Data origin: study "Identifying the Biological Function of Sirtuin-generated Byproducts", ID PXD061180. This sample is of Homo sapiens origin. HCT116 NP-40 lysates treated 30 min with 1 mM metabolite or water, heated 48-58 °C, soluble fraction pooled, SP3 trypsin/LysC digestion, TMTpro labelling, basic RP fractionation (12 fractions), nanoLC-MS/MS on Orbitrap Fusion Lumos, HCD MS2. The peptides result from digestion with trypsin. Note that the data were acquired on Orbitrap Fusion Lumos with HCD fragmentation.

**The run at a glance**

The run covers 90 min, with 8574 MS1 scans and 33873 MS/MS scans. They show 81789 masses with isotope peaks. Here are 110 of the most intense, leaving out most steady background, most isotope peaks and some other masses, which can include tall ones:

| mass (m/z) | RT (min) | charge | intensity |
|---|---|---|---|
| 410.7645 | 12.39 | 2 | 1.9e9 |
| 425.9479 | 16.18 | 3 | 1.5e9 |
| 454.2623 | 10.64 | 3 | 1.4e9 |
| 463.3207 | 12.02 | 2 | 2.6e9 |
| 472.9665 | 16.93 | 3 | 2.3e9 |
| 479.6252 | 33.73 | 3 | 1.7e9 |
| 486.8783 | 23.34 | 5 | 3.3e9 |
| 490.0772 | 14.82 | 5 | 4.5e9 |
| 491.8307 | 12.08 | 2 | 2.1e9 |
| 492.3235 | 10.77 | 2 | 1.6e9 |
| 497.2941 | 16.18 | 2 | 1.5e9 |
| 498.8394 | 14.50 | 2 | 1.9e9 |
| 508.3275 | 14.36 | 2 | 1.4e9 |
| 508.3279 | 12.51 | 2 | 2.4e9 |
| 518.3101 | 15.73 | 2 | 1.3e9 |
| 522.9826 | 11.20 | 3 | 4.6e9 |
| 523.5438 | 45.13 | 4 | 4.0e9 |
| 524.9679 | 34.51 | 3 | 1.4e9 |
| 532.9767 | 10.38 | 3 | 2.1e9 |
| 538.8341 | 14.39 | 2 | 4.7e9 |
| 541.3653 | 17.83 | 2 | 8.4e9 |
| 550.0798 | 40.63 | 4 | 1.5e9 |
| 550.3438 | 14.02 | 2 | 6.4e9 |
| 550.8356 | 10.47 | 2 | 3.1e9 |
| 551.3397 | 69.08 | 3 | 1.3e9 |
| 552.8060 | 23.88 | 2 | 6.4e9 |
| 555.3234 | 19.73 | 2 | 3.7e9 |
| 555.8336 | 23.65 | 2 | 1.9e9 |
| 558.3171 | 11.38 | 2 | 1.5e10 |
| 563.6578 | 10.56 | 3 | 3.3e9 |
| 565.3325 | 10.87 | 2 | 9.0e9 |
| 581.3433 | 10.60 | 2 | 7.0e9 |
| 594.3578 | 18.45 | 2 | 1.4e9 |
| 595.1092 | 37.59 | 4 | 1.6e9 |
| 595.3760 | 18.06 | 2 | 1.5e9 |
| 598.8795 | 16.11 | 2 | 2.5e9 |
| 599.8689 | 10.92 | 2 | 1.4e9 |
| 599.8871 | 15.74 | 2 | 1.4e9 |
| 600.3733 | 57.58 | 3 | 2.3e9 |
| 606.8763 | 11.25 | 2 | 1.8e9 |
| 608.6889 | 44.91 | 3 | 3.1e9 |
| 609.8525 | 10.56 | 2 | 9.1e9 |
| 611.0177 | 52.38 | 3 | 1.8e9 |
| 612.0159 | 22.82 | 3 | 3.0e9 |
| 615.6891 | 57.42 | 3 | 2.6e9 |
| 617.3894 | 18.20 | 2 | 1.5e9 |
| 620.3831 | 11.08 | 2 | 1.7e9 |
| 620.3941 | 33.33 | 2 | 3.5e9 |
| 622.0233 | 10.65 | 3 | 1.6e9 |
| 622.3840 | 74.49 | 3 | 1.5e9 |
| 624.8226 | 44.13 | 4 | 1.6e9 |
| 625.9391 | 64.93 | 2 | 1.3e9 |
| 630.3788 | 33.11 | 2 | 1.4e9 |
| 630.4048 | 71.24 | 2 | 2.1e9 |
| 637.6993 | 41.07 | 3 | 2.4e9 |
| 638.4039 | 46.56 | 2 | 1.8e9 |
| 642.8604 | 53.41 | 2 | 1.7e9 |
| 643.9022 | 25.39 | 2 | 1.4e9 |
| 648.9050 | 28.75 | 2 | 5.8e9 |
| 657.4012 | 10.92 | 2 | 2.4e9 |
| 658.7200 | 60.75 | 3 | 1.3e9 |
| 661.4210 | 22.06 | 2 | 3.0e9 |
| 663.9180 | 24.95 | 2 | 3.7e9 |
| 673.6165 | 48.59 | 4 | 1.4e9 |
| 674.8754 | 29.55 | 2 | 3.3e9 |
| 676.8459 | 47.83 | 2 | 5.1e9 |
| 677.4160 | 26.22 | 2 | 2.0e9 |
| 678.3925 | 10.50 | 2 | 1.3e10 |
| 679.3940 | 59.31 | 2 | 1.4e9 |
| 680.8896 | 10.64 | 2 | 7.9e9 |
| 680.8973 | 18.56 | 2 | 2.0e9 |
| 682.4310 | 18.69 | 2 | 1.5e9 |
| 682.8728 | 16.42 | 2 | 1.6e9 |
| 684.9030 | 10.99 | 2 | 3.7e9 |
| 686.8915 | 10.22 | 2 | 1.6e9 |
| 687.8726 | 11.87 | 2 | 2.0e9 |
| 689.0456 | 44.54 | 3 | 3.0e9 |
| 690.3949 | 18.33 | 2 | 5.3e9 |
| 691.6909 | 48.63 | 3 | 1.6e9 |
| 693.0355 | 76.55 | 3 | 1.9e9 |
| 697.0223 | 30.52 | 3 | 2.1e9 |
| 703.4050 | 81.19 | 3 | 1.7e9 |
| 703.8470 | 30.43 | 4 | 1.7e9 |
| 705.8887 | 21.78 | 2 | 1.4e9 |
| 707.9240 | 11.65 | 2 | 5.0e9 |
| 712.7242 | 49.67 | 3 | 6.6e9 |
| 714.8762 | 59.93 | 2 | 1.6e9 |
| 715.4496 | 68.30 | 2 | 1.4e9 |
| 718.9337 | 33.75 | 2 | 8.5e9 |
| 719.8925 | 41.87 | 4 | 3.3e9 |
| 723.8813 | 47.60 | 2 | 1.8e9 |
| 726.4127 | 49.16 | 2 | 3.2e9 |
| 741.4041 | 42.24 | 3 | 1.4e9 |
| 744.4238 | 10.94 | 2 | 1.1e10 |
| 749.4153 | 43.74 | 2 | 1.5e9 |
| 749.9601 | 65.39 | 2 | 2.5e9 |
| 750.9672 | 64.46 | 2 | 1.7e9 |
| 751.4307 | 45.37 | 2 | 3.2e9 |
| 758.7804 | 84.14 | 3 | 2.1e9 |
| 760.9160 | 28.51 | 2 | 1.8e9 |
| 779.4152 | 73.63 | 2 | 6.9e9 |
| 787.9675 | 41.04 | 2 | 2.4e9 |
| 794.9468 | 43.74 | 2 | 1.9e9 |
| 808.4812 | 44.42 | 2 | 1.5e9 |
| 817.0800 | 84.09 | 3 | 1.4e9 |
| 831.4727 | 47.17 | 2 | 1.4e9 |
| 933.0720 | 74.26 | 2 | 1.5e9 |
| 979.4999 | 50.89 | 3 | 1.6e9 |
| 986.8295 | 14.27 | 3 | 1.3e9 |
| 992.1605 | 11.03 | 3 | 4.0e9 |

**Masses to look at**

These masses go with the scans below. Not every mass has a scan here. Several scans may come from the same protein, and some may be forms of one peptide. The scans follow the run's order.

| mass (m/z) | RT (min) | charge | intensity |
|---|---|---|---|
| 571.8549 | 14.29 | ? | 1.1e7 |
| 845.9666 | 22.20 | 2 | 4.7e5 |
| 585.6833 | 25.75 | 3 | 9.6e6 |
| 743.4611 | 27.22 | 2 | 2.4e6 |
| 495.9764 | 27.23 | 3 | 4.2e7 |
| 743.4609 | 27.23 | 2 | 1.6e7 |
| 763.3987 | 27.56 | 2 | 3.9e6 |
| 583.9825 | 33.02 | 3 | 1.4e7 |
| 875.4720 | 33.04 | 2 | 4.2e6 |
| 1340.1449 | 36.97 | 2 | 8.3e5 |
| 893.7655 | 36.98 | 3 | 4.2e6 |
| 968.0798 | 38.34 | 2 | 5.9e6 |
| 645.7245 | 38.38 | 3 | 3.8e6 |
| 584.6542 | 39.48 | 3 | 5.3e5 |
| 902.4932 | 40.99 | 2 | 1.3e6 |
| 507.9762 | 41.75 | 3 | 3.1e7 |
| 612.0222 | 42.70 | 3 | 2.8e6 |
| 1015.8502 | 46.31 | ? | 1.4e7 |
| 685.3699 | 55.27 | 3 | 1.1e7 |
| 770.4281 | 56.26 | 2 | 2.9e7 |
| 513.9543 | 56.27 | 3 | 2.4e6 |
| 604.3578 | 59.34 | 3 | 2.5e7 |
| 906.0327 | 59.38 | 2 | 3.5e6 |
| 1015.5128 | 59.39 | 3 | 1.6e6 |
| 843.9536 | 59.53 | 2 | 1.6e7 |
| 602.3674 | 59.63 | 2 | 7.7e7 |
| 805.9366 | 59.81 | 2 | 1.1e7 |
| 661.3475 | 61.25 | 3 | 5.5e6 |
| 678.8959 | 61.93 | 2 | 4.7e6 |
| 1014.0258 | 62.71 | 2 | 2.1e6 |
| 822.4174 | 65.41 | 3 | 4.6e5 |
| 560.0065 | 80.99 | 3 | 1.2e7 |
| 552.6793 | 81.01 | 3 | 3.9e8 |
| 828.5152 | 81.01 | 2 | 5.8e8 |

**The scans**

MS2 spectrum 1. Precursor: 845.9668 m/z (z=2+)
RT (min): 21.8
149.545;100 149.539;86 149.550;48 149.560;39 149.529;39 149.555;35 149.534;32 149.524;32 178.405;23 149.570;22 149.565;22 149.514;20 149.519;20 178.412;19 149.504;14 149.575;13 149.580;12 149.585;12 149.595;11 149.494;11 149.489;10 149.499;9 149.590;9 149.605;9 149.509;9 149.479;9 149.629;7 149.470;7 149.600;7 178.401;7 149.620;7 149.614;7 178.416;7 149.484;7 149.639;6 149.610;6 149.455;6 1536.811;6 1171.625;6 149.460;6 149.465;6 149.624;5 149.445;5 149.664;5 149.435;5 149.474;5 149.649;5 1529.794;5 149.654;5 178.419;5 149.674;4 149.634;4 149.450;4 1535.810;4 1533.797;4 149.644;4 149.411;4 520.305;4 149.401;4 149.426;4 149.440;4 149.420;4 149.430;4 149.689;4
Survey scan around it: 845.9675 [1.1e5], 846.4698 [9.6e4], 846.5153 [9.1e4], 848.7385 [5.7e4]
Suggested sequence: (+304.21)-TNPFSSSTNK(+304.21) (tentative, 60%) or anything else (tentative, 40%)
Protein: Protein SDA1 homolog (SDAD1, Q9NVU7), if the peptide is right
Fragment ions:
- y8, 1171.625
- b2, 520.305

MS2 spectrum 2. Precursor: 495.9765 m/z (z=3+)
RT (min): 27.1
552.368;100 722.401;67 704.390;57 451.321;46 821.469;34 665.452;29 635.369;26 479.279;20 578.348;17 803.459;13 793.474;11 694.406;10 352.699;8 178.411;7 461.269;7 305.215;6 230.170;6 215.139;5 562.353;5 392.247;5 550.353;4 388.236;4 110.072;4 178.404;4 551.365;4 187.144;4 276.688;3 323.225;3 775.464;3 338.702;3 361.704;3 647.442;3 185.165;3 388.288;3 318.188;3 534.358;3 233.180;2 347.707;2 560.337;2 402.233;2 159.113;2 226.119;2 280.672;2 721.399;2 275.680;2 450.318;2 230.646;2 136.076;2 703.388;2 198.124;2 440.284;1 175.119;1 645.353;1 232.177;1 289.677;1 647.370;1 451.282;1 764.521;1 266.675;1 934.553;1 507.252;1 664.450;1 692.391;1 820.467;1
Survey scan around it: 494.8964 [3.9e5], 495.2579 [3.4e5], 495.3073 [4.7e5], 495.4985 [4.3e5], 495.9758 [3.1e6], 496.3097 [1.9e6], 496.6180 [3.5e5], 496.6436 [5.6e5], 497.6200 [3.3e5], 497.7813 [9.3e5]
Suggested sequence: (+304.21)-SSVGSVITK(+304.21) (firm, 99%)
Protein: Tumor protein D52 (TPD52, P55327)
Fragment ions:
- y2, 552.368
- b5, 722.401
- b5-H2O, 704.390
- y1, 451.321
- b6, 821.469
- y3, 665.452
- b4, 635.369
- b2, 479.279
- b3, 578.348
- b6-H2O, 803.459
- a6, 793.474
- a5, 694.406
- b2-H2O, 461.269
- tag ion, 305.215
- IT internal, 215.139
- b1, 392.247
- a3, 550.353
- IT-CO internal, 187.144
- y2^2, 276.688
- y3-H2O, 647.442
- y2-H2O, 534.358
- b3-H2O, 560.337
- a2, 451.282
- y4, 764.521
- b7, 934.553

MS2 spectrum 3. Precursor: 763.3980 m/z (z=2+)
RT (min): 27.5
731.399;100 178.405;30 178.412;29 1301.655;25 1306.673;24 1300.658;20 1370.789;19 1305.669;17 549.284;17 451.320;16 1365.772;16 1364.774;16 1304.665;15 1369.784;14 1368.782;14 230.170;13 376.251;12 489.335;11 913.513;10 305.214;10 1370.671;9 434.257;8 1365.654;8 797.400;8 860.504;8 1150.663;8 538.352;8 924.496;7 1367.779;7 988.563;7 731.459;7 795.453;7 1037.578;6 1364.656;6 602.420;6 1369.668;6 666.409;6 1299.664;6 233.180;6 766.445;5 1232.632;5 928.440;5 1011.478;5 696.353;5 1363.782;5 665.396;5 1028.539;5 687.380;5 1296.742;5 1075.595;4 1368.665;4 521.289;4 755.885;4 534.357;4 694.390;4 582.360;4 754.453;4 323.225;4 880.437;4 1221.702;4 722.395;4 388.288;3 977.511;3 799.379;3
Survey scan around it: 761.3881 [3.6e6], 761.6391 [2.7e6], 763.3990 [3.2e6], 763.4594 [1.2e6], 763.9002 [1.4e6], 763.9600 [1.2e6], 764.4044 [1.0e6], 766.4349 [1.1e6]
Suggested sequence: (+304.21)-EDFTM(+15.99)MK(+304.21) (fair, 65%) or (+304.21)-EDFTMM(+15.99)K(+304.21) (speculative, 25%)
Protein: Glycogen [starch] synthase, muscle (GYS1, P13807)
Fragment ions (top candidate):
- precursor-CH4SO^2, 731.399
- b2, 549.284
- y1, 451.320
- y5-CH4SO, 913.513
- tag ion, 305.214
- b1, 434.257
- b4, 797.400
- y4-CH4SO, 766.445
- b6-CH4SO, 1011.478
- b3, 696.353
- y3-CH4SO, 665.396
- y6-CH4SO, 1028.539
- a2, 521.289
- y2, 582.360
- b5-CH4SO, 880.437
- y5, 977.511

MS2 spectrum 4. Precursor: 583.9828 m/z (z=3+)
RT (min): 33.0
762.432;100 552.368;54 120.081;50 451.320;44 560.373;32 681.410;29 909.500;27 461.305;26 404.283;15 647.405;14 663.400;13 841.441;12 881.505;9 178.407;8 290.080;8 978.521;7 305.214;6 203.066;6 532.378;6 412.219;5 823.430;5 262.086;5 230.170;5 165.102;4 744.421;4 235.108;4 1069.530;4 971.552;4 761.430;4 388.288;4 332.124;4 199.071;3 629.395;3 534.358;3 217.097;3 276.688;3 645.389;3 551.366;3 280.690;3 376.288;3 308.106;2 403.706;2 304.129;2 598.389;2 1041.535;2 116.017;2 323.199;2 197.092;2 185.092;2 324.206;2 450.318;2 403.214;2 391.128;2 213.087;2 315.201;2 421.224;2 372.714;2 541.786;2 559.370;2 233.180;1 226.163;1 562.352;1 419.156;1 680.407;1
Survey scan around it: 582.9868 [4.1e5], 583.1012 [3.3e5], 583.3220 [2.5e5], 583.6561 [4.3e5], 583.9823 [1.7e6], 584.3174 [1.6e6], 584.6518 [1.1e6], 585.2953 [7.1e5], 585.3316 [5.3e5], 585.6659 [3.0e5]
Suggested sequence: (+304.21)-VGVSDFC(+57.02)ETK(+304.21) (firm, 99%)
Protein: DNA-directed RNA polymerase II subunit RPB2 (POLR2B, P30876)
Fragment ions:
- b5, 762.432
- y2, 552.368
- imm(F), 120.081
- y1, 451.320
- b3, 560.373
- y3, 681.410
- b6, 909.500
- b2, 461.305
- b1, 404.283
- b4, 647.405
- y3-H2O, 663.400
- y4, 841.441
- a6, 881.505
- C(+57.02)E internal, 290.080
- tag ion, 305.214
- SD internal, 203.066
- a3, 532.378
- y4-H2O^2, 412.219
- y4-H2O, 823.430
- C(+57.02)E-CO internal, 262.086
- b5-H2O, 744.421
- b7, 1069.530
- b4-H2O, 629.395
- y2-H2O, 534.358
- y2^2, 276.688
- a1, 376.288
- FC(+57.02) internal, 308.106
- a7, 1041.535
- C(+57.02)ET internal, 391.128
- y4^2, 421.224
- y1^2, 226.163

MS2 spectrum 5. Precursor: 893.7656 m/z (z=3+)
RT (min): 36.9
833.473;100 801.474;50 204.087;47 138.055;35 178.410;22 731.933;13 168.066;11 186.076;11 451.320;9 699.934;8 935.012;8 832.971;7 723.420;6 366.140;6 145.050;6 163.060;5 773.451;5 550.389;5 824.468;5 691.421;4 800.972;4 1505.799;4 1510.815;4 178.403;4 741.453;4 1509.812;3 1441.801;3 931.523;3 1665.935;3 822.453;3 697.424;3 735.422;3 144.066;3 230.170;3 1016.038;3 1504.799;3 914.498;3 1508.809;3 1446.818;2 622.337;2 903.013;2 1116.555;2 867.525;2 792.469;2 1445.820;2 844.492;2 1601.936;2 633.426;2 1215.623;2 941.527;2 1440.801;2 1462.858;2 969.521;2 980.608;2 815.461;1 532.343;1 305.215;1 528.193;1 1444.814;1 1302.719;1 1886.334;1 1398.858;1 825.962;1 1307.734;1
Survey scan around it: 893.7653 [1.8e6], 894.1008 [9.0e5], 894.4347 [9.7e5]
Suggested sequence: (+304.21)-N(+1216.42)ISFM(+15.99)VK(+304.21) (good, 90%)
Protein: Disintegrin and metalloproteinase domain-containing protein 10 (ADAM10, O14672)
Fragment ions:
- Y1^2, 833.473
- HexNAc, 204.087
- HexNAc fragment, 138.055
- Y0^2, 731.933
- HexNAc-2H2O, 168.066
- HexNAc-H2O, 186.076
- y1, 451.320
- Y2^2, 935.012
- HexHexNAc, 366.140
- y2, 550.389
- y5, 931.523
- Y1, 1665.935
- y3, 697.424
- HexNAc fragment, 144.066
- Y3^2, 1016.038
- y5-NH3, 914.498
- y5-CH4SO, 867.525
- y4, 844.492
- y3-CH4SO, 633.426
- Y0, 1462.858
- y6-CH4SO, 980.608
- b2, 532.343
- tag ion, 305.215
- Hex2HexNAc, 528.193

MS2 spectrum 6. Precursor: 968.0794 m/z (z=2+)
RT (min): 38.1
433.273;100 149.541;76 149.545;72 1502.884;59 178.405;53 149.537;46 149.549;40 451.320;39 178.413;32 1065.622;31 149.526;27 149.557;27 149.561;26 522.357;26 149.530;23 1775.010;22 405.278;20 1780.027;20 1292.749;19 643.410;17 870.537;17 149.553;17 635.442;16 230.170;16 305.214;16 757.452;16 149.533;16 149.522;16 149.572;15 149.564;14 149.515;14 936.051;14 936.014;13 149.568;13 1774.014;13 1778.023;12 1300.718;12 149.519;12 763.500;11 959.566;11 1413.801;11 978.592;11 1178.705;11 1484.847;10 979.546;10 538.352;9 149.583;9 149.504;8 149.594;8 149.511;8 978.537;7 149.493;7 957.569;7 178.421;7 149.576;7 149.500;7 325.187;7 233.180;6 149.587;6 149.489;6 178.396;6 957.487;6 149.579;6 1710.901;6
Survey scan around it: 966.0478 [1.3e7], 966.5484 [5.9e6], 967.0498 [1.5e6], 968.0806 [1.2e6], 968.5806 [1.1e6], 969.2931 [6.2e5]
Suggested sequence: (+304.21)-QPINISSQQLAK(+304.21) (firm, 99%)
Protein: Carbonic anhydrase 13 (CA13, Q8N1Q1)
Fragment ions:
- b1, 433.273
- y11, 1502.884
- y1, 451.320
- y7, 1065.622
- y2, 522.357
- a1, 405.278
- y9, 1292.749
- b3, 643.410
- b5, 870.537
- y3, 635.442
- tag ion, 305.214
- b4, 757.452
- b9, 1300.718
- y4, 763.500
- precursor-NH3^2, 959.566
- b10, 1413.801
- y6, 978.592
- y8, 1178.705
- b11, 1484.847
- b6, 957.569
- PIN internal, 325.187

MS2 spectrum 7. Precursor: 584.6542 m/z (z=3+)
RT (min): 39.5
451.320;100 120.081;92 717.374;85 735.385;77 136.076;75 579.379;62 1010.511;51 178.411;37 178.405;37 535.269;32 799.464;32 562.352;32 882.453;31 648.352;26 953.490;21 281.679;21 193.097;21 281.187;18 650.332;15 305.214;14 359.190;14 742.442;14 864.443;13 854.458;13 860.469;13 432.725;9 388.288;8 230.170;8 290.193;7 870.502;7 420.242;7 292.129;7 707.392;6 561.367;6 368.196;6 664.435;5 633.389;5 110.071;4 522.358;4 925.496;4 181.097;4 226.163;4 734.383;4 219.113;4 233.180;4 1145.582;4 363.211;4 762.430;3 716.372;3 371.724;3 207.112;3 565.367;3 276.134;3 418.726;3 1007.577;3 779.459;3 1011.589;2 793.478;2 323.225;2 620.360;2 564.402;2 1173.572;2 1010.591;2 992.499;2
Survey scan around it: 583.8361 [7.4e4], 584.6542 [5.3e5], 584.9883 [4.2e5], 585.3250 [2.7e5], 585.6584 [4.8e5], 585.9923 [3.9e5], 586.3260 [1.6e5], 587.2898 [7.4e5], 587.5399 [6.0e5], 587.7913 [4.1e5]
Suggested sequence: (+304.21)-DDLSFAGYQK(+304.21) (firm, 99%)
Protein: Twinfilin-2 (TWF2, Q6IBS0)
Fragment ions:
- y1, 451.320
- imm(F), 120.081
- b4-H2O, 717.374
- b4, 735.385
- imm(Y), 136.076
- y2, 579.379
- b7, 1010.511
- b2, 535.269
- y4, 799.464
- y2-NH3, 562.352
- b5, 882.453
- b3, 648.352
- b6, 953.490
- y2-NH3^2, 281.679
- tag ion, 305.214
- y3, 742.442
- b5-H2O, 864.443
- a5, 854.458
- y2^2, 290.193
- y5, 870.502
- b1, 420.242
- YQ internal, 292.129
- a4, 707.392
- y2-H2O, 561.367
- a6, 925.496
- y1^2, 226.163
- FA internal, 219.113
- a8, 1145.582
- y3-NH3^2, 363.211
- y3^2, 371.724
- FAG internal, 276.134
- a3, 620.360
- b8, 1173.572
- b7-H2O, 992.499

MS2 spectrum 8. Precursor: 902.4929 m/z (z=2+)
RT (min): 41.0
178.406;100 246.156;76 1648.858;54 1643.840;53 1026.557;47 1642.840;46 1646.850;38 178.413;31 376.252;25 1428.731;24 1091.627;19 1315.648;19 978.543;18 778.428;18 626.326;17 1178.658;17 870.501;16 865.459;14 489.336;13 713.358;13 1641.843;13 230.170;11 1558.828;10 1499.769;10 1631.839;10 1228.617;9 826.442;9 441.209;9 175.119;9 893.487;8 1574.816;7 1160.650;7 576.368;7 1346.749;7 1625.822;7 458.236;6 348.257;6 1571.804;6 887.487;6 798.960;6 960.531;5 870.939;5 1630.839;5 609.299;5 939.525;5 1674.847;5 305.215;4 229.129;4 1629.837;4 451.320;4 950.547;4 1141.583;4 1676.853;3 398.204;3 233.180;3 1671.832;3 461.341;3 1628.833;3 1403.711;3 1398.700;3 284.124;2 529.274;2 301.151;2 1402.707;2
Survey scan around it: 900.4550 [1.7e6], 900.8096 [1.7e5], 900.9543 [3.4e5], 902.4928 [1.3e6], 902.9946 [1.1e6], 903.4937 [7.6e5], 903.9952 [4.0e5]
Suggested sequence: (+304.21)-ALSSDSILSPAPDAR (firm, 99%)
Protein: Mitotic interactor and substrate of PLK1 (MISP, Q8IVT2)
Fragment ions:
- y2, 246.156
- y10, 1026.557
- b1, 376.252
- y14, 1428.731
- b8, 1091.627
- y13, 1315.648
- b7, 978.543
- b5, 778.428
- y6, 626.326
- b9, 1178.658
- b6, 865.459
- b2, 489.336
- y7, 713.358
- b13, 1558.828
- y12, 1228.617
- y8, 826.442
- y4-NH3, 441.209
- y1, 175.119
- precursor-H2O^2, 893.487
- b9-H2O, 1160.650
- b3, 576.368
- b11, 1346.749
- y4, 458.236
- a1, 348.257
- b7-H2O, 960.531
- y6-NH3, 609.299
- y9, 939.525
- tag ion, 305.215
- y2-NH3, 229.129
- a7, 950.547
- y11, 1141.583
- a2, 461.341
- APD internal, 284.124
- y5, 529.274

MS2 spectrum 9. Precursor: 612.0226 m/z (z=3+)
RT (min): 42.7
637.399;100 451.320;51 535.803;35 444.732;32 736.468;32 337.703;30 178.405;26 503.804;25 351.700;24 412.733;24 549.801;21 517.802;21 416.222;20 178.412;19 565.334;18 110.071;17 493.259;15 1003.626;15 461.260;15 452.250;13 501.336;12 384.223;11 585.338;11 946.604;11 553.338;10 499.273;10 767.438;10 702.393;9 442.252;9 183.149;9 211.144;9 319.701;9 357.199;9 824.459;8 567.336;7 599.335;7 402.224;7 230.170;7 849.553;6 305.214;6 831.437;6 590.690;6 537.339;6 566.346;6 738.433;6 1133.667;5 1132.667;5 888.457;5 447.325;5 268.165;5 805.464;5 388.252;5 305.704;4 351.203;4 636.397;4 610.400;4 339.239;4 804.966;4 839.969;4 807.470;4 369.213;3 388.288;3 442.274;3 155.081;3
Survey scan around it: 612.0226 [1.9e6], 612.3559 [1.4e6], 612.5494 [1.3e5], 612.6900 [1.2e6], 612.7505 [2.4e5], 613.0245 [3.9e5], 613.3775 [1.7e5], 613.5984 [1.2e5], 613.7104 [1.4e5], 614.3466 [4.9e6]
Suggested sequence: (+304.21)-M(+15.99)IHEGPLVWK(+304.21) (firm, 99%)
Protein: Rho guanine nucleotide exchange factor 12 (ARHGEF12, Q9NZN5)
Fragment ions:
- y2, 637.399
- y1, 451.320
- b5^2, 444.732
- y3, 736.468
- b3^2, 351.700
- b7^2, 549.801
- b4^2, 416.222
- b2, 565.334
- imm(H), 110.071
- b6^2, 493.259
- y6, 1003.626
- b1, 452.250
- b2-CH4SO, 501.336
- y5, 946.604
- b4-CH4SO, 767.438
- b3, 702.393
- PL-CO internal, 183.149
- PL internal, 211.144
- b5-CH4SO, 824.459
- b8^2, 599.335
- y4, 849.553
- tag ion, 305.214
- b4, 831.437
- precursor-CH4SO^3, 590.690
- a2, 537.339
- b8-CH4SO, 1133.667
- y7, 1132.667
- b5, 888.457
- GPL internal, 268.165
- GP internal, 155.081

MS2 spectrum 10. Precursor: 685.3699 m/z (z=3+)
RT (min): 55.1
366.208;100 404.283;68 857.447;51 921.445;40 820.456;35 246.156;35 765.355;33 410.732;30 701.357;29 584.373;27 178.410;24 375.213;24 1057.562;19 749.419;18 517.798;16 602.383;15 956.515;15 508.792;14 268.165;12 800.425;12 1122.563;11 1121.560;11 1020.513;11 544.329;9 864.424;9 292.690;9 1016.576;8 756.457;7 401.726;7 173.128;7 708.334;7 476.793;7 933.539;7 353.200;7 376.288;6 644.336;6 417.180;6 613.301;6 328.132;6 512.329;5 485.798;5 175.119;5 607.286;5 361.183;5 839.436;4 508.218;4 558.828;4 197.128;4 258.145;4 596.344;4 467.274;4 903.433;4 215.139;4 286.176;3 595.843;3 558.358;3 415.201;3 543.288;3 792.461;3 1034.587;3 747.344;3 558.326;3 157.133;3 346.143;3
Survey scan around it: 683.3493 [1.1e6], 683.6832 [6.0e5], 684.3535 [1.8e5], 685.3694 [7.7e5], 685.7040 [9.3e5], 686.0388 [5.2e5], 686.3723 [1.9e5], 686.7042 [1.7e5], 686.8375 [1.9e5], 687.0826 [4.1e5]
Suggested sequence: (+304.21)-VPTM(+15.99)ALTVGVGTVM(+15.99)DAR (firm, 99%)
Protein: Glucosamine-6-phosphate deaminase 1 (GNPDA1, P46926) (or a close relative)
Fragment ions:
- b1, 404.283
- y9-CH4SO, 857.447
- y9, 921.445
- b5, 820.456
- y2, 246.156
- y7, 765.355
- y7-CH4SO, 701.357
- b3-H2O, 584.373
- y11-CH4SO, 1057.562
- b4, 749.419
- b3, 602.383
- y10-CH4SO, 956.515
- ALT-H2O internal, 268.165
- y8-CH4SO, 800.425
- y11 isotope, 1122.563
- y11, 1121.560
- y10, 1020.513
- y8, 864.424
- b7-H2O, 1016.576
- b5-CH4SO, 756.457
- y6, 708.334
- b6, 933.539
- a1, 376.288
- y13-H2O^2, 644.336
- PTM(+15.99)A internal, 417.180
- PTM(+15.99)-H2O internal, 328.132
- y1, 175.119
- y5, 607.286
- y3, 361.183
- y4, 508.218
- LT-H2O internal, 197.128
- TVG internal, 258.145
- y9-H2O, 903.433
- LT internal, 215.139
- ALT internal, 286.176
- y5-CH4SO, 543.288
- a5, 792.461
- b7, 1034.587
- y7-H2O, 747.344
- PTM(+15.99) internal, 346.143

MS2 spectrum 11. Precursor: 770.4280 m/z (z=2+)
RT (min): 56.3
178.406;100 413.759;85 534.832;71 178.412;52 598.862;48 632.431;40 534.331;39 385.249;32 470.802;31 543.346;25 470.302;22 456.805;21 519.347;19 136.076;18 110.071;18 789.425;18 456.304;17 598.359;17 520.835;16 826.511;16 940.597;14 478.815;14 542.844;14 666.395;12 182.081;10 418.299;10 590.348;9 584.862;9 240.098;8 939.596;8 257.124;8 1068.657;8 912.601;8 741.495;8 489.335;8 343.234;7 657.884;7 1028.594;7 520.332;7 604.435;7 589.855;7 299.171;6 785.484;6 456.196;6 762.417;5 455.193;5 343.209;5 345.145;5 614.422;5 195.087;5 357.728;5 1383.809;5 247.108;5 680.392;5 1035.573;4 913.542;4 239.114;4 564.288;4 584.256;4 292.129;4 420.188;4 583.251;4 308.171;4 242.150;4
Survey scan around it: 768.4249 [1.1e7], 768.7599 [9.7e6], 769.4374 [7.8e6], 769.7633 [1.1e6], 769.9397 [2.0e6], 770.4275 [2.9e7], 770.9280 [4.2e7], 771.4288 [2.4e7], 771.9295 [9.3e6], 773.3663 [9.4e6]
Suggested sequence: (+304.21)-LTLHGLQQYY (firm, 99%)
Protein: Spliceosome RNA helicase DDX39B (DDX39B, Q13838) (or a close relative)
Fragment ions:
- b5^2, 413.759
- b3, 632.431
- b7^2, 534.331
- b6^2, 470.302
- b2, 519.347
- imm(Y), 136.076
- imm(H), 110.071
- b8^2, 598.359
- b5, 826.511
- y1, 182.081
- b1, 418.299
- b6, 939.596
- a3, 604.435
- GLQ internal, 299.171
- y3-H2O, 455.193
- y2, 345.145
- b3-H2O, 614.422
- QQY internal, 420.188
- y4-H2O, 583.251
- LHG internal, 308.171

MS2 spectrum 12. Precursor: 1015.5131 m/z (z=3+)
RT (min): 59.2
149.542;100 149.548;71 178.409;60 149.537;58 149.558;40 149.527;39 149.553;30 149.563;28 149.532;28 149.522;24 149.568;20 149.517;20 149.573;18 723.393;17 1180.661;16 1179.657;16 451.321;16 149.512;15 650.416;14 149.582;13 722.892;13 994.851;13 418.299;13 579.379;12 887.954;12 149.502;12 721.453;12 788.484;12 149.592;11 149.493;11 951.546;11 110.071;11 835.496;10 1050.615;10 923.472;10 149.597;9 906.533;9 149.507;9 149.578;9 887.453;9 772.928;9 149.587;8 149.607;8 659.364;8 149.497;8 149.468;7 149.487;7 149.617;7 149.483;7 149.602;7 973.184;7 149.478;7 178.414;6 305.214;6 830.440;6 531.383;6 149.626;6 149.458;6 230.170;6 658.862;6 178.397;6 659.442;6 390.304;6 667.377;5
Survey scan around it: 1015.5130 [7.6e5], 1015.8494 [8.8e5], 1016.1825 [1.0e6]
Suggested sequence: (+304.21)-ILQEYVEHQVDDAM(+15.99)M(+15.99)ANAAQK(+304.21) (firm, 99%)
Protein: Asparagine synthetase [glutamine-hydrolyzing] (ASNS, P08243)
Fragment ions:
- b9^2 isotope, 723.393
- b7 isotope, 1180.661
- b7, 1179.657
- y1, 451.321
- y3, 650.416
- b9^2, 722.892
- b1, 418.299
- y2, 579.379
- b12^2 isotope, 887.954
- y4, 721.453
- b4, 788.484
- b5, 951.546
- imm(H), 110.071
- y5, 835.496
- b6, 1050.615
- y6, 906.533
- b12^2, 887.453
- b8^2 isotope, 659.364
- tag ion, 305.214
- b2, 531.383
- b8^2, 658.862
- b3, 659.442
- a1, 390.304

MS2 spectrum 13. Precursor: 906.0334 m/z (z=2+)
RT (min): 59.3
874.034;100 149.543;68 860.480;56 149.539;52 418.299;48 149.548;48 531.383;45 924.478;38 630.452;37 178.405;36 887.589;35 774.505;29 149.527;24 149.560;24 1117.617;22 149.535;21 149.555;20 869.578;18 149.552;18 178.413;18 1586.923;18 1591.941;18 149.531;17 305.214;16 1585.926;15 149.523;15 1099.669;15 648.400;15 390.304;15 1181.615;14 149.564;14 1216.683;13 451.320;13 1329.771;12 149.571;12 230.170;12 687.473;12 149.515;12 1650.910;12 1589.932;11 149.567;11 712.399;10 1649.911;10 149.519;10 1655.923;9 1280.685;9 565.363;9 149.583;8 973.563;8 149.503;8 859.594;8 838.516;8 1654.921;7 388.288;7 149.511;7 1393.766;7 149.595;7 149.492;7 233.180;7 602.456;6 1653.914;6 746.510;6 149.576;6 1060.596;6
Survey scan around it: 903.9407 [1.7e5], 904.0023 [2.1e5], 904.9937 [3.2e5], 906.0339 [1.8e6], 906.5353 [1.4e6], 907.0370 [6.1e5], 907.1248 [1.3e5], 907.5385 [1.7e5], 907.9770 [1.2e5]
Suggested sequence: (+304.21)-LLVGSLPDM(+15.99)NK(+304.21) (firm, 99%)
Protein: Glycogen [starch] synthase, muscle (GYS1, P13807)
Fragment ions:
- precursor-CH4SO^2, 874.034
- y5-CH4SO, 860.480
- b1, 418.299
- b2, 531.383
- y5, 924.478
- b3, 630.452
- b6, 887.589
- b5, 774.505
- y8-CH4SO, 1117.617
- b6-H2O, 869.578
- tag ion, 305.214
- b8, 1099.669
- y3-CH4SO, 648.400
- a1, 390.304
- y8, 1181.615
- y9-CH4SO, 1216.683
- y1, 451.320
- y10-CH4SO, 1329.771
- b4, 687.473
- y3, 712.399
- y9, 1280.685
- y2, 565.363
- y6-CH4SO, 973.563
- a6, 859.594
- y10, 1393.766
- a3, 602.456
- a5, 746.510
- y7-CH4SO, 1060.596

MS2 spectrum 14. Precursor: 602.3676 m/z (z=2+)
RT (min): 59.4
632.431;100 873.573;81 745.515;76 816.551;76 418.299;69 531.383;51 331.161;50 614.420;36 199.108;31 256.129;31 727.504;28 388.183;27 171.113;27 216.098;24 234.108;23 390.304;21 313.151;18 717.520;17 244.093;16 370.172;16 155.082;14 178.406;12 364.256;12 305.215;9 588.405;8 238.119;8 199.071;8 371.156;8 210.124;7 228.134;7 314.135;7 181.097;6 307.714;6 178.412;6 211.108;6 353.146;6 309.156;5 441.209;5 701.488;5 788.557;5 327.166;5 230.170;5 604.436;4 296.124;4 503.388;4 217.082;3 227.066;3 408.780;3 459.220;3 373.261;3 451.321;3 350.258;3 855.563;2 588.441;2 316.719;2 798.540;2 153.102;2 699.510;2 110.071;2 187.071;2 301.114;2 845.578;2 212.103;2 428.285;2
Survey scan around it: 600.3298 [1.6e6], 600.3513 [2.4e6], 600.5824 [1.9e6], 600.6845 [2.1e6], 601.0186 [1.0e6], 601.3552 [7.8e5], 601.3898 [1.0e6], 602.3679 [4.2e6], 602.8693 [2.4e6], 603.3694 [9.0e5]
Suggested sequence: (+304.21)-IITLAGPTN (firm, 99%)
Protein: Poly(rC)-binding protein 2 (PCBP2, Q15366)
Fragment ions:
- b3, 632.431
- b6, 873.573
- b4, 745.515
- b5, 816.551
- b1, 418.299
- b2, 531.383
- y3, 331.161
- b3-H2O, 614.420
- PT internal, 199.108
- GPT internal, 256.129
- b4-H2O, 727.504
- y4, 388.183
- PT-CO internal, 171.113
- y2-H2O, 216.098
- y2, 234.108
- a1, 390.304
- y3-H2O, 313.151
- a4, 717.520
- y4-H2O, 370.172
- GP internal, 155.082
- tag ion, 305.215
- GPT-H2O internal, 238.119
- y4-NH3, 371.156
- y3-NH3, 314.135
- PT-H2O internal, 181.097
- y5-H2O, 441.209
- a5, 788.557
- AGPT internal, 327.166
- a3, 604.436
- a2, 503.388
- y2-NH3, 217.082
- y5, 459.220
- b6-H2O, 855.563
- b5-H2O, 798.540
- a6, 845.578

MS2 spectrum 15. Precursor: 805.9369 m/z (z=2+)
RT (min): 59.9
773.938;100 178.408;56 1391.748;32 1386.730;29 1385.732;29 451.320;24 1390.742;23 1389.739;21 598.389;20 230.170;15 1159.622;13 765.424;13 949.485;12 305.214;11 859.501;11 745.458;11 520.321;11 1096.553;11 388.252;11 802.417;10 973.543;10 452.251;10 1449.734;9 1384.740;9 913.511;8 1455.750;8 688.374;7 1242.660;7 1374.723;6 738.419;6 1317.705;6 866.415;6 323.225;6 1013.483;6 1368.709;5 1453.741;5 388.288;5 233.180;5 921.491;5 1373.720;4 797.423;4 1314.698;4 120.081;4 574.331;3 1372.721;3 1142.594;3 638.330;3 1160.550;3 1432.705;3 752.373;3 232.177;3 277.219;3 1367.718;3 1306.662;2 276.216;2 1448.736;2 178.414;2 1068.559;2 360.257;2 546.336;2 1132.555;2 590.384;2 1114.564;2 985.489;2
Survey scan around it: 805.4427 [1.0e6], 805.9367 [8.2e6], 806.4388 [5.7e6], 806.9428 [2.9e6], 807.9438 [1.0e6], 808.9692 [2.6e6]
Suggested sequence: (+304.21)-M(+15.99)WNNFFK(+304.21) (firm, 99%)
Protein: Glucosamine-6-phosphate deaminase 1 (GNPDA1, P46926) (or a close relative)
Fragment ions:
- precursor-CH4SO^2, 773.938
- y1, 451.320
- y2, 598.389
- y6, 1159.622
- b5-CH4SO, 949.485
- tag ion, 305.214
- y4, 859.501
- y3, 745.458
- b6-CH4SO, 1096.553
- b4-CH4SO, 802.417
- y5, 973.543
- b1, 452.251
- b3-CH4SO, 688.374
- b4, 866.415
- b5, 1013.483
- precursor-NH3^2, 797.423
- imm(F), 120.081
- b2-CH4SO, 574.331
- y6-NH3, 1142.594
- b2, 638.330
- b6, 1160.550
- b3, 752.373
- a6, 1132.555
- a5, 985.489

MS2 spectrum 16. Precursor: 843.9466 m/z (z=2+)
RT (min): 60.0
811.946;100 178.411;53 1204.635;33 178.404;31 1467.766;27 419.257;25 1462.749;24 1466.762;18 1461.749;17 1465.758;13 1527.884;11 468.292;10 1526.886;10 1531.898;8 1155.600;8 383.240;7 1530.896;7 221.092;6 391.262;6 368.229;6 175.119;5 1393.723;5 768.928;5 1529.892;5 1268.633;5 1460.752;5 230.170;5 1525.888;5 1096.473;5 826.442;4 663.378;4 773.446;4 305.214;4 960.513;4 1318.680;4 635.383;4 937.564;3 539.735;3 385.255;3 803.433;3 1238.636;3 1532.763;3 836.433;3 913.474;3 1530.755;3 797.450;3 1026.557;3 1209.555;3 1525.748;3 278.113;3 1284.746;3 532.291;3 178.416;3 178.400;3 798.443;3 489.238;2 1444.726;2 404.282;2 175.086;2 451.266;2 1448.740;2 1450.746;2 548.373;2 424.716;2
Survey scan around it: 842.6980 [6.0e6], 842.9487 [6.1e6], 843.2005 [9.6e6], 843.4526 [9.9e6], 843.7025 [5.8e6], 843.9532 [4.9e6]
Suggested sequence: (+304.21)-NPFYSLEM(+15.99)PIR (good, 90%)
Protein: Trafficking protein particle complex subunit 4 (TRAPPC4, Q9Y296)
Fragment ions:
- precursor-CH4SO^2, 811.946
- y10-CH4SO, 1204.635
- b1, 419.257
- y4-CH4SO, 468.292
- b7, 1155.600
- a1, 391.262
- y3-NH3, 368.229
- y1, 175.119
- y10, 1268.633
- b4, 826.442
- b3, 663.378
- tag ion, 305.214
- y8-CH4SO, 960.513
- a3, 635.383
- y3, 385.255
- b8-CH4SO, 1238.636
- b5, 913.474
- y7-CH4SO, 797.450
- b6, 1026.557
- y4, 532.291
- a4, 798.443

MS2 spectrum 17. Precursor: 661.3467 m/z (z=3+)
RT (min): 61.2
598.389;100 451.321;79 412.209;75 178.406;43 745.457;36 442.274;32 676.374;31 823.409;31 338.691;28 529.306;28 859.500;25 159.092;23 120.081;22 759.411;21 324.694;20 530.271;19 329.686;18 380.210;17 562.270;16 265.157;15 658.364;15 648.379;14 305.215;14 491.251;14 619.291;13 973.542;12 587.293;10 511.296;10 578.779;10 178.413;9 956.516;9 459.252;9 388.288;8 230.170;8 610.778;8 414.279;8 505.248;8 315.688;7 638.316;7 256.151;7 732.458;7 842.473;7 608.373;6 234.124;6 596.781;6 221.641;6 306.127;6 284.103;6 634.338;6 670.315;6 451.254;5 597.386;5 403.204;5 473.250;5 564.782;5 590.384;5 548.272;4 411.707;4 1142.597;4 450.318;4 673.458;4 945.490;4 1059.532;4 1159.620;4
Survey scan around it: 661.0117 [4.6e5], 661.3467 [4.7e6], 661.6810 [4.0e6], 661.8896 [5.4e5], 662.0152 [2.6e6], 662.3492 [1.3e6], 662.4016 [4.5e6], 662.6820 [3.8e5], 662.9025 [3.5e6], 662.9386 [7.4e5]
Relative to scan 15, this peptide measures about 371.16 Da heavier. Shared peaks include that scan's y1, y2, y3, y4, y5 and y6. Moved by the same mass: that scan's b1 to 823.409 (b4 here).
Suggested sequence: (+304.21)-HSFM(+15.99)WNNFFK(+304.21) (firm, 99%)
Protein: Glucosamine-6-phosphate deaminase 1 (GNPDA1, P46926)
Fragment ions:
- y2, 598.389
- y1, 451.321
- b4^2, 412.209
- y3, 745.457
- b1, 442.274
- b3, 676.374
- b4, 823.409
- b3^2, 338.691
- b2, 529.306
- y4, 859.500
- imm(W), 159.092
- imm(F), 120.081
- b4-CH4SO, 759.411
- b3-H2O^2, 329.686
- b6^2, 562.270
- b2^2, 265.157
- b3-H2O, 658.364
- a3, 648.379
- tag ion, 305.215
- b7^2, 619.291
- y5, 973.542
- b2-H2O, 511.296
- y5-NH3, 956.516
- b7-NH3^2, 610.778
- a1, 414.279
- b5^2, 505.248
- b2-H2O^2, 256.151
- y4-NH3, 842.473
- b1^2, 221.641
- b4-H2O^2, 403.204
- y6-NH3, 1142.597
- b5-CH4SO, 945.490
- b6-CH4SO, 1059.532
- y6, 1159.620

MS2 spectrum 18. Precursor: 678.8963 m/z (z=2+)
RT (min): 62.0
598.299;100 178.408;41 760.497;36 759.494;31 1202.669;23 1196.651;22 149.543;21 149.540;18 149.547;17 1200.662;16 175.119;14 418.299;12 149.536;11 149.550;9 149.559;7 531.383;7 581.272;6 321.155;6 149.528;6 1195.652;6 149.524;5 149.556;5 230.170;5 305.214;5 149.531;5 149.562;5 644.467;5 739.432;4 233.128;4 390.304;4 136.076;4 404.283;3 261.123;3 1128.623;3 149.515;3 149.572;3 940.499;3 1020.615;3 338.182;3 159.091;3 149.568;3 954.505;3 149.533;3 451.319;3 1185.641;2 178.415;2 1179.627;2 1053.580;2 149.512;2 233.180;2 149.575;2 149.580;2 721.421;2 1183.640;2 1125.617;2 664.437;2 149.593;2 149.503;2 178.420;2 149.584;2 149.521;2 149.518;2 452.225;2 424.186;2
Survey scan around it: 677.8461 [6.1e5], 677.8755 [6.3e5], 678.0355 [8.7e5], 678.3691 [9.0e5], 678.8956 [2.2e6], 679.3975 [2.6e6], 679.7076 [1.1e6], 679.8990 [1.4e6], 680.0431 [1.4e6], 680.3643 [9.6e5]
Suggested sequence: (+304.21)-LLLDPYYR (tentative, 50%) or (+304.21)-ILLDPYYR (tentative, 50%)
Protein: Phosphatidylinositol-3,5-bisphosphate 3-phosphatase MTMR3 (MTMR3, Q13615) (or a close relative)
Fragment ions (top candidate):
- y4, 598.299
- b4, 759.494
- y1, 175.119
- b1, 418.299
- b2, 531.383
- y4-NH3, 581.272
- y2-NH3, 321.155
- tag ion, 305.214
- b3, 644.467
- a1, 390.304
- imm(Y), 136.076
- y2, 338.182
- PYY internal, 424.186

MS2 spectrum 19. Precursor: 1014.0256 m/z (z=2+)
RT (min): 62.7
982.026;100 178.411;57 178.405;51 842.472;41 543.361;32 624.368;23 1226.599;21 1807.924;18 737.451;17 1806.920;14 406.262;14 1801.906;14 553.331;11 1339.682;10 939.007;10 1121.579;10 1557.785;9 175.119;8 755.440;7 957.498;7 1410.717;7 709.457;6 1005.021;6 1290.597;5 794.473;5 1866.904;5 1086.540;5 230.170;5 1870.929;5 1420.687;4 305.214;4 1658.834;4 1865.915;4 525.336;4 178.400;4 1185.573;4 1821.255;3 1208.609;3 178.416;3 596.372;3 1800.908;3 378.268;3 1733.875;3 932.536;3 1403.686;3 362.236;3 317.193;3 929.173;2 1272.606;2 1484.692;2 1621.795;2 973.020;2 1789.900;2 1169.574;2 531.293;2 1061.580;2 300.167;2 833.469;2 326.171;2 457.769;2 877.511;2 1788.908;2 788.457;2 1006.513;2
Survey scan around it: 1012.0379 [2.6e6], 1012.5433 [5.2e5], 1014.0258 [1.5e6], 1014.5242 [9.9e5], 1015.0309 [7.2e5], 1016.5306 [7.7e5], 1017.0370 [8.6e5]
Suggested sequence: (+304.21)-TFAIGM(+15.99)EDSPDLLAAR (firm, 99%)
Protein: Asparagine synthetase [glutamine-hydrolyzing] (ASNS, P08243)
Fragment ions:
- precursor-CH4SO^2, 982.026
- y8, 842.472
- y5, 543.361
- b3, 624.368
- y12-CH4SO, 1226.599
- b4, 737.451
- b1, 406.262
- b2, 553.331
- y13-CH4SO, 1339.682
- b8-CH4SO, 1121.579
- y15-CH4SO, 1557.785
- y1, 175.119
- y7, 755.440
- y9, 957.498
- y14-CH4SO, 1410.717
- a4, 709.457
- precursor-H2O^2, 1005.021
- y12, 1290.597
- b5, 794.473
- y10, 1086.540
- b11-CH4SO, 1420.687
- tag ion, 305.214
- a2, 525.336
- b8, 1185.573
- b9-CH4SO, 1208.609
- a3, 596.372
- a1, 378.268
- y13, 1403.686
- y3, 317.193
- b9, 1272.606
- b11, 1484.692
- y15, 1621.795
- y11-CH4SO, 1169.574
- y3-NH3, 300.167
- PDL internal, 326.171
- b6-CH4SO, 877.511

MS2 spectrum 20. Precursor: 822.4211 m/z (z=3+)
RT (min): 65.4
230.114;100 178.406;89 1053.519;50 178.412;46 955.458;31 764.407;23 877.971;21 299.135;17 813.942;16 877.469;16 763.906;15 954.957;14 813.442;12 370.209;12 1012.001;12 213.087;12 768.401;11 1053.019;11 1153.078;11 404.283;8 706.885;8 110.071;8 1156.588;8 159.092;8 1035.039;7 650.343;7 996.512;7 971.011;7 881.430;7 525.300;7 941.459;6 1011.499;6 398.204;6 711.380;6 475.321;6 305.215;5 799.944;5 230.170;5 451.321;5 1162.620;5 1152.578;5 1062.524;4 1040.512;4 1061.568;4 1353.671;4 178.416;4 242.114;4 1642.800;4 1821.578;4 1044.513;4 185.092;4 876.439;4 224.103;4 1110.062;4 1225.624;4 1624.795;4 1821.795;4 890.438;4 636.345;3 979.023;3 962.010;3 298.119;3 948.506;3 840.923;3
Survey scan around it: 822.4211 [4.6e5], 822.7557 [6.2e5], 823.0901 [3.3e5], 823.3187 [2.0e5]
Suggested sequence: (+304.21)-GYWGLDASAQTTSHELTIPN (good, 90%)
Protein: Poly(rC)-binding protein 2 (PCBP2, Q15366)
Fragment ions:
- y2, 230.114
- b17-NH3^2, 1053.519
- b15^2, 954.957
- y2-NH3, 213.087
- b4, 768.401
- b17-H2O^2, 1053.019
- imm(H), 110.071
- imm(W), 159.092
- b6, 996.512
- b14-H2O^2, 881.430
- b2, 525.300
- b3, 711.380
- tag ion, 305.215
- b10, 1353.671
- b13, 1642.800
- b18-NH3^2, 1110.062
- b9, 1225.624
- b13-H2O, 1624.795
- b14^2, 890.438

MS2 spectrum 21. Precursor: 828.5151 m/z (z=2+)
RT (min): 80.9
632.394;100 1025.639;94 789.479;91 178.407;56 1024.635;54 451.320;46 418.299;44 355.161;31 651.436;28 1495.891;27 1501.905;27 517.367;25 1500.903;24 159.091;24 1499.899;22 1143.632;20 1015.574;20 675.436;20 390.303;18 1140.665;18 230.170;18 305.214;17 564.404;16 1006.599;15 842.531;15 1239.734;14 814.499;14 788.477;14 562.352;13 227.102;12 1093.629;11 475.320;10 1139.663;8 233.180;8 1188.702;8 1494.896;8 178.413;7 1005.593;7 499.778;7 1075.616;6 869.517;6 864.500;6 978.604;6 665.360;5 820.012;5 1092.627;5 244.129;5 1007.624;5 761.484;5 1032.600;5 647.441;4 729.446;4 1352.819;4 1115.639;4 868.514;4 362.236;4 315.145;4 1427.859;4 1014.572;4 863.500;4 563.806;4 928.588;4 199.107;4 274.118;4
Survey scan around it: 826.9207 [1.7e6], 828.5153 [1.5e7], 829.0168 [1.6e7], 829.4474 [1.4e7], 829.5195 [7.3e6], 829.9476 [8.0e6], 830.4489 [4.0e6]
Suggested sequence: (+304.21)-LVDPLYSIK(+304.21) (firm, 99%)
Protein: Glucosamine-6-phosphate deaminase 1 (GNPDA1, P46926)
Fragment ions:
- b3, 632.394
- y6, 1024.635
- y1, 451.320
- b1, 418.299
- y3, 651.436
- b2, 517.367
- a1, 390.303
- tag ion, 305.214
- y2, 564.404
- b5, 842.531
- y4, 814.499
- y7, 1139.663
- b6, 1005.593
- b7, 1092.627
- b4, 729.446

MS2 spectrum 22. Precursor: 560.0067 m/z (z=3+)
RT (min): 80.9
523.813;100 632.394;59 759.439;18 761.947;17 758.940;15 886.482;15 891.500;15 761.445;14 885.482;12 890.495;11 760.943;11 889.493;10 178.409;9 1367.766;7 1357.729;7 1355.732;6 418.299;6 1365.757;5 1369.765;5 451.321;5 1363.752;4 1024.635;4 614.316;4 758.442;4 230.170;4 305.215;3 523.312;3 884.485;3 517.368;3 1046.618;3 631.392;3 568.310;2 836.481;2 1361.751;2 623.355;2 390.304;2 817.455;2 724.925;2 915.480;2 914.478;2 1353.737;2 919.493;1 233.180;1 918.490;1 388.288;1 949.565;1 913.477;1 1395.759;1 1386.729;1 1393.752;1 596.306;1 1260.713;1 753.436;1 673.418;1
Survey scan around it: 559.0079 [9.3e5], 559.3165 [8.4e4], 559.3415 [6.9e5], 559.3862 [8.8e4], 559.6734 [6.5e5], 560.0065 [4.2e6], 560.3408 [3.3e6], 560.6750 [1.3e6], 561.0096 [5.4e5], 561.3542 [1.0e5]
Suggested sequence: unknown

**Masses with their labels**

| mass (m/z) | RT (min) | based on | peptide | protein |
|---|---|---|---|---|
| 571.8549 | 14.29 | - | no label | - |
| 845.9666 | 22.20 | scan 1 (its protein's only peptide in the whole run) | (+304.21)-TNPFSSSTNK(+304.21) (uncertain) | SDAD1, if the peptide is right (rests on one peptide) |
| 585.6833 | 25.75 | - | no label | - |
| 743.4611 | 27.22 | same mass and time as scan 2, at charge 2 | (+304.21)-SSVGSVITK(+304.21) | TPD52 |
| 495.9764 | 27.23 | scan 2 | (+304.21)-SSVGSVITK(+304.21) | TPD52 |
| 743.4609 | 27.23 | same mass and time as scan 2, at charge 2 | (+304.21)-SSVGSVITK(+304.21) | TPD52 |
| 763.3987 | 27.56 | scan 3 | (+304.21)-EDFTM(+15.99)MK(+304.21) (site uncertain) | GYS1 |
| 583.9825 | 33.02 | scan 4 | (+304.21)-VGVSDFC(+57.02)ETK(+304.21) | POLR2B |
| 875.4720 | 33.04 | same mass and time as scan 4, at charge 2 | (+304.21)-VGVSDFC(+57.02)ETK(+304.21) | POLR2B |
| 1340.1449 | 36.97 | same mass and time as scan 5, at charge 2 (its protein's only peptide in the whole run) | (+304.21)-N(+1216.42)ISFM(+15.99)VK(+304.21) | ADAM10 (rests on one peptide) |
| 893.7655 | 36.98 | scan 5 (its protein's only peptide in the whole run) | (+304.21)-N(+1216.42)ISFM(+15.99)VK(+304.21) | ADAM10 (rests on one peptide) |
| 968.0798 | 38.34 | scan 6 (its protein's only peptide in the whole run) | (+304.21)-QPINISSQQLAK(+304.21) | CA13 (rests on one peptide) |
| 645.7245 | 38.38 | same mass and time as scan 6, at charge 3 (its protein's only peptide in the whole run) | (+304.21)-QPINISSQQLAK(+304.21) | CA13 (rests on one peptide) |
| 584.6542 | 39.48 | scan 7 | (+304.21)-DDLSFAGYQK(+304.21) | TWF2 |
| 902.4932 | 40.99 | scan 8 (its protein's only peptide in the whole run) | (+304.21)-ALSSDSILSPAPDAR | MISP (rests on one peptide) |
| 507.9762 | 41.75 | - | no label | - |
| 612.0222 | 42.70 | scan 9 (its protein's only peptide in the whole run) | (+304.21)-M(+15.99)IHEGPLVWK(+304.21) | ARHGEF12 (rests on one peptide) |
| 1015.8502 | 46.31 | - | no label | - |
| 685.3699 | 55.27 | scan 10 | (+304.21)-VPTM(+15.99)ALTVGVGTVM(+15.99)DAR | GNPDA1 (or a close relative) |
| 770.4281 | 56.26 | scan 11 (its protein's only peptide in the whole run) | (+304.21)-LTLHGLQQYY | DDX39B (or a close relative) (rests on one peptide) |
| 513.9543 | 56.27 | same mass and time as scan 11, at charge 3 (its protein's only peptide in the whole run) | (+304.21)-LTLHGLQQYY | DDX39B (or a close relative) (rests on one peptide) |
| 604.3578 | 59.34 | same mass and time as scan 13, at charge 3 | (+304.21)-LLVGSLPDM(+15.99)NK(+304.21) | GYS1 |
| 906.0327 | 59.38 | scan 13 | (+304.21)-LLVGSLPDM(+15.99)NK(+304.21) | GYS1 |
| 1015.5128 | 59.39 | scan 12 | (+304.21)-ILQEYVEHQVDDAM(+15.99)M(+15.99)ANAAQK(+304.21) | ASNS |
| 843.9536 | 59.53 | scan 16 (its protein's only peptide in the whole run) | (+304.21)-NPFYSLEM(+15.99)PIR | TRAPPC4 (rests on one peptide) |
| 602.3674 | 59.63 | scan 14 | (+304.21)-IITLAGPTN | PCBP2 |
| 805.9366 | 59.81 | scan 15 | (+304.21)-M(+15.99)WNNFFK(+304.21) | GNPDA1 (or a close relative) |
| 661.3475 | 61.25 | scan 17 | (+304.21)-HSFM(+15.99)WNNFFK(+304.21) | GNPDA1 |
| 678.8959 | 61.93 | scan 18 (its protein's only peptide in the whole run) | (+304.21)-LLLDPYYR (I or L uncertain) | MTMR3 (or a close relative) (rests on one peptide) |
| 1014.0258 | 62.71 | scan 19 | (+304.21)-TFAIGM(+15.99)EDSPDLLAAR | ASNS |
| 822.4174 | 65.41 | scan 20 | (+304.21)-GYWGLDASAQTTSHELTIPN | PCBP2 |
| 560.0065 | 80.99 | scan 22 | no label | - |
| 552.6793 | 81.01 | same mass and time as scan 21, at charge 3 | (+304.21)-LVDPLYSIK(+304.21) | GNPDA1 |
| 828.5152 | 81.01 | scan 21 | (+304.21)-LVDPLYSIK(+304.21) | GNPDA1 |

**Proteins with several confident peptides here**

- Scans 3 and 13: 2 peptides of Glycogen [starch] synthase, muscle (GYS1, P13807). These scans cover residues 408-418 and 423-429 of its 737 residues.
- Scans 10, 15, 17 and 21: 4 peptides of Glucosamine-6-phosphate deaminase 1 (GNPDA1, P46926). These scans cover residues 86-95, 181-197 and 265-273 of its 289 residues. 2 of the peptides could also come from a close relative.
- Scans 12 and 19: 2 peptides of Asparagine synthetase [glutamine-hydrolyzing] (ASNS, P08243). These scans cover residues 285-300 and 484-504 of its 561 residues.
- Scans 14 and 20: 2 peptides of Poly(rC)-binding protein 2 (PCBP2, Q15366). These scans cover residues 58-66 and 277-296 of its 365 residues.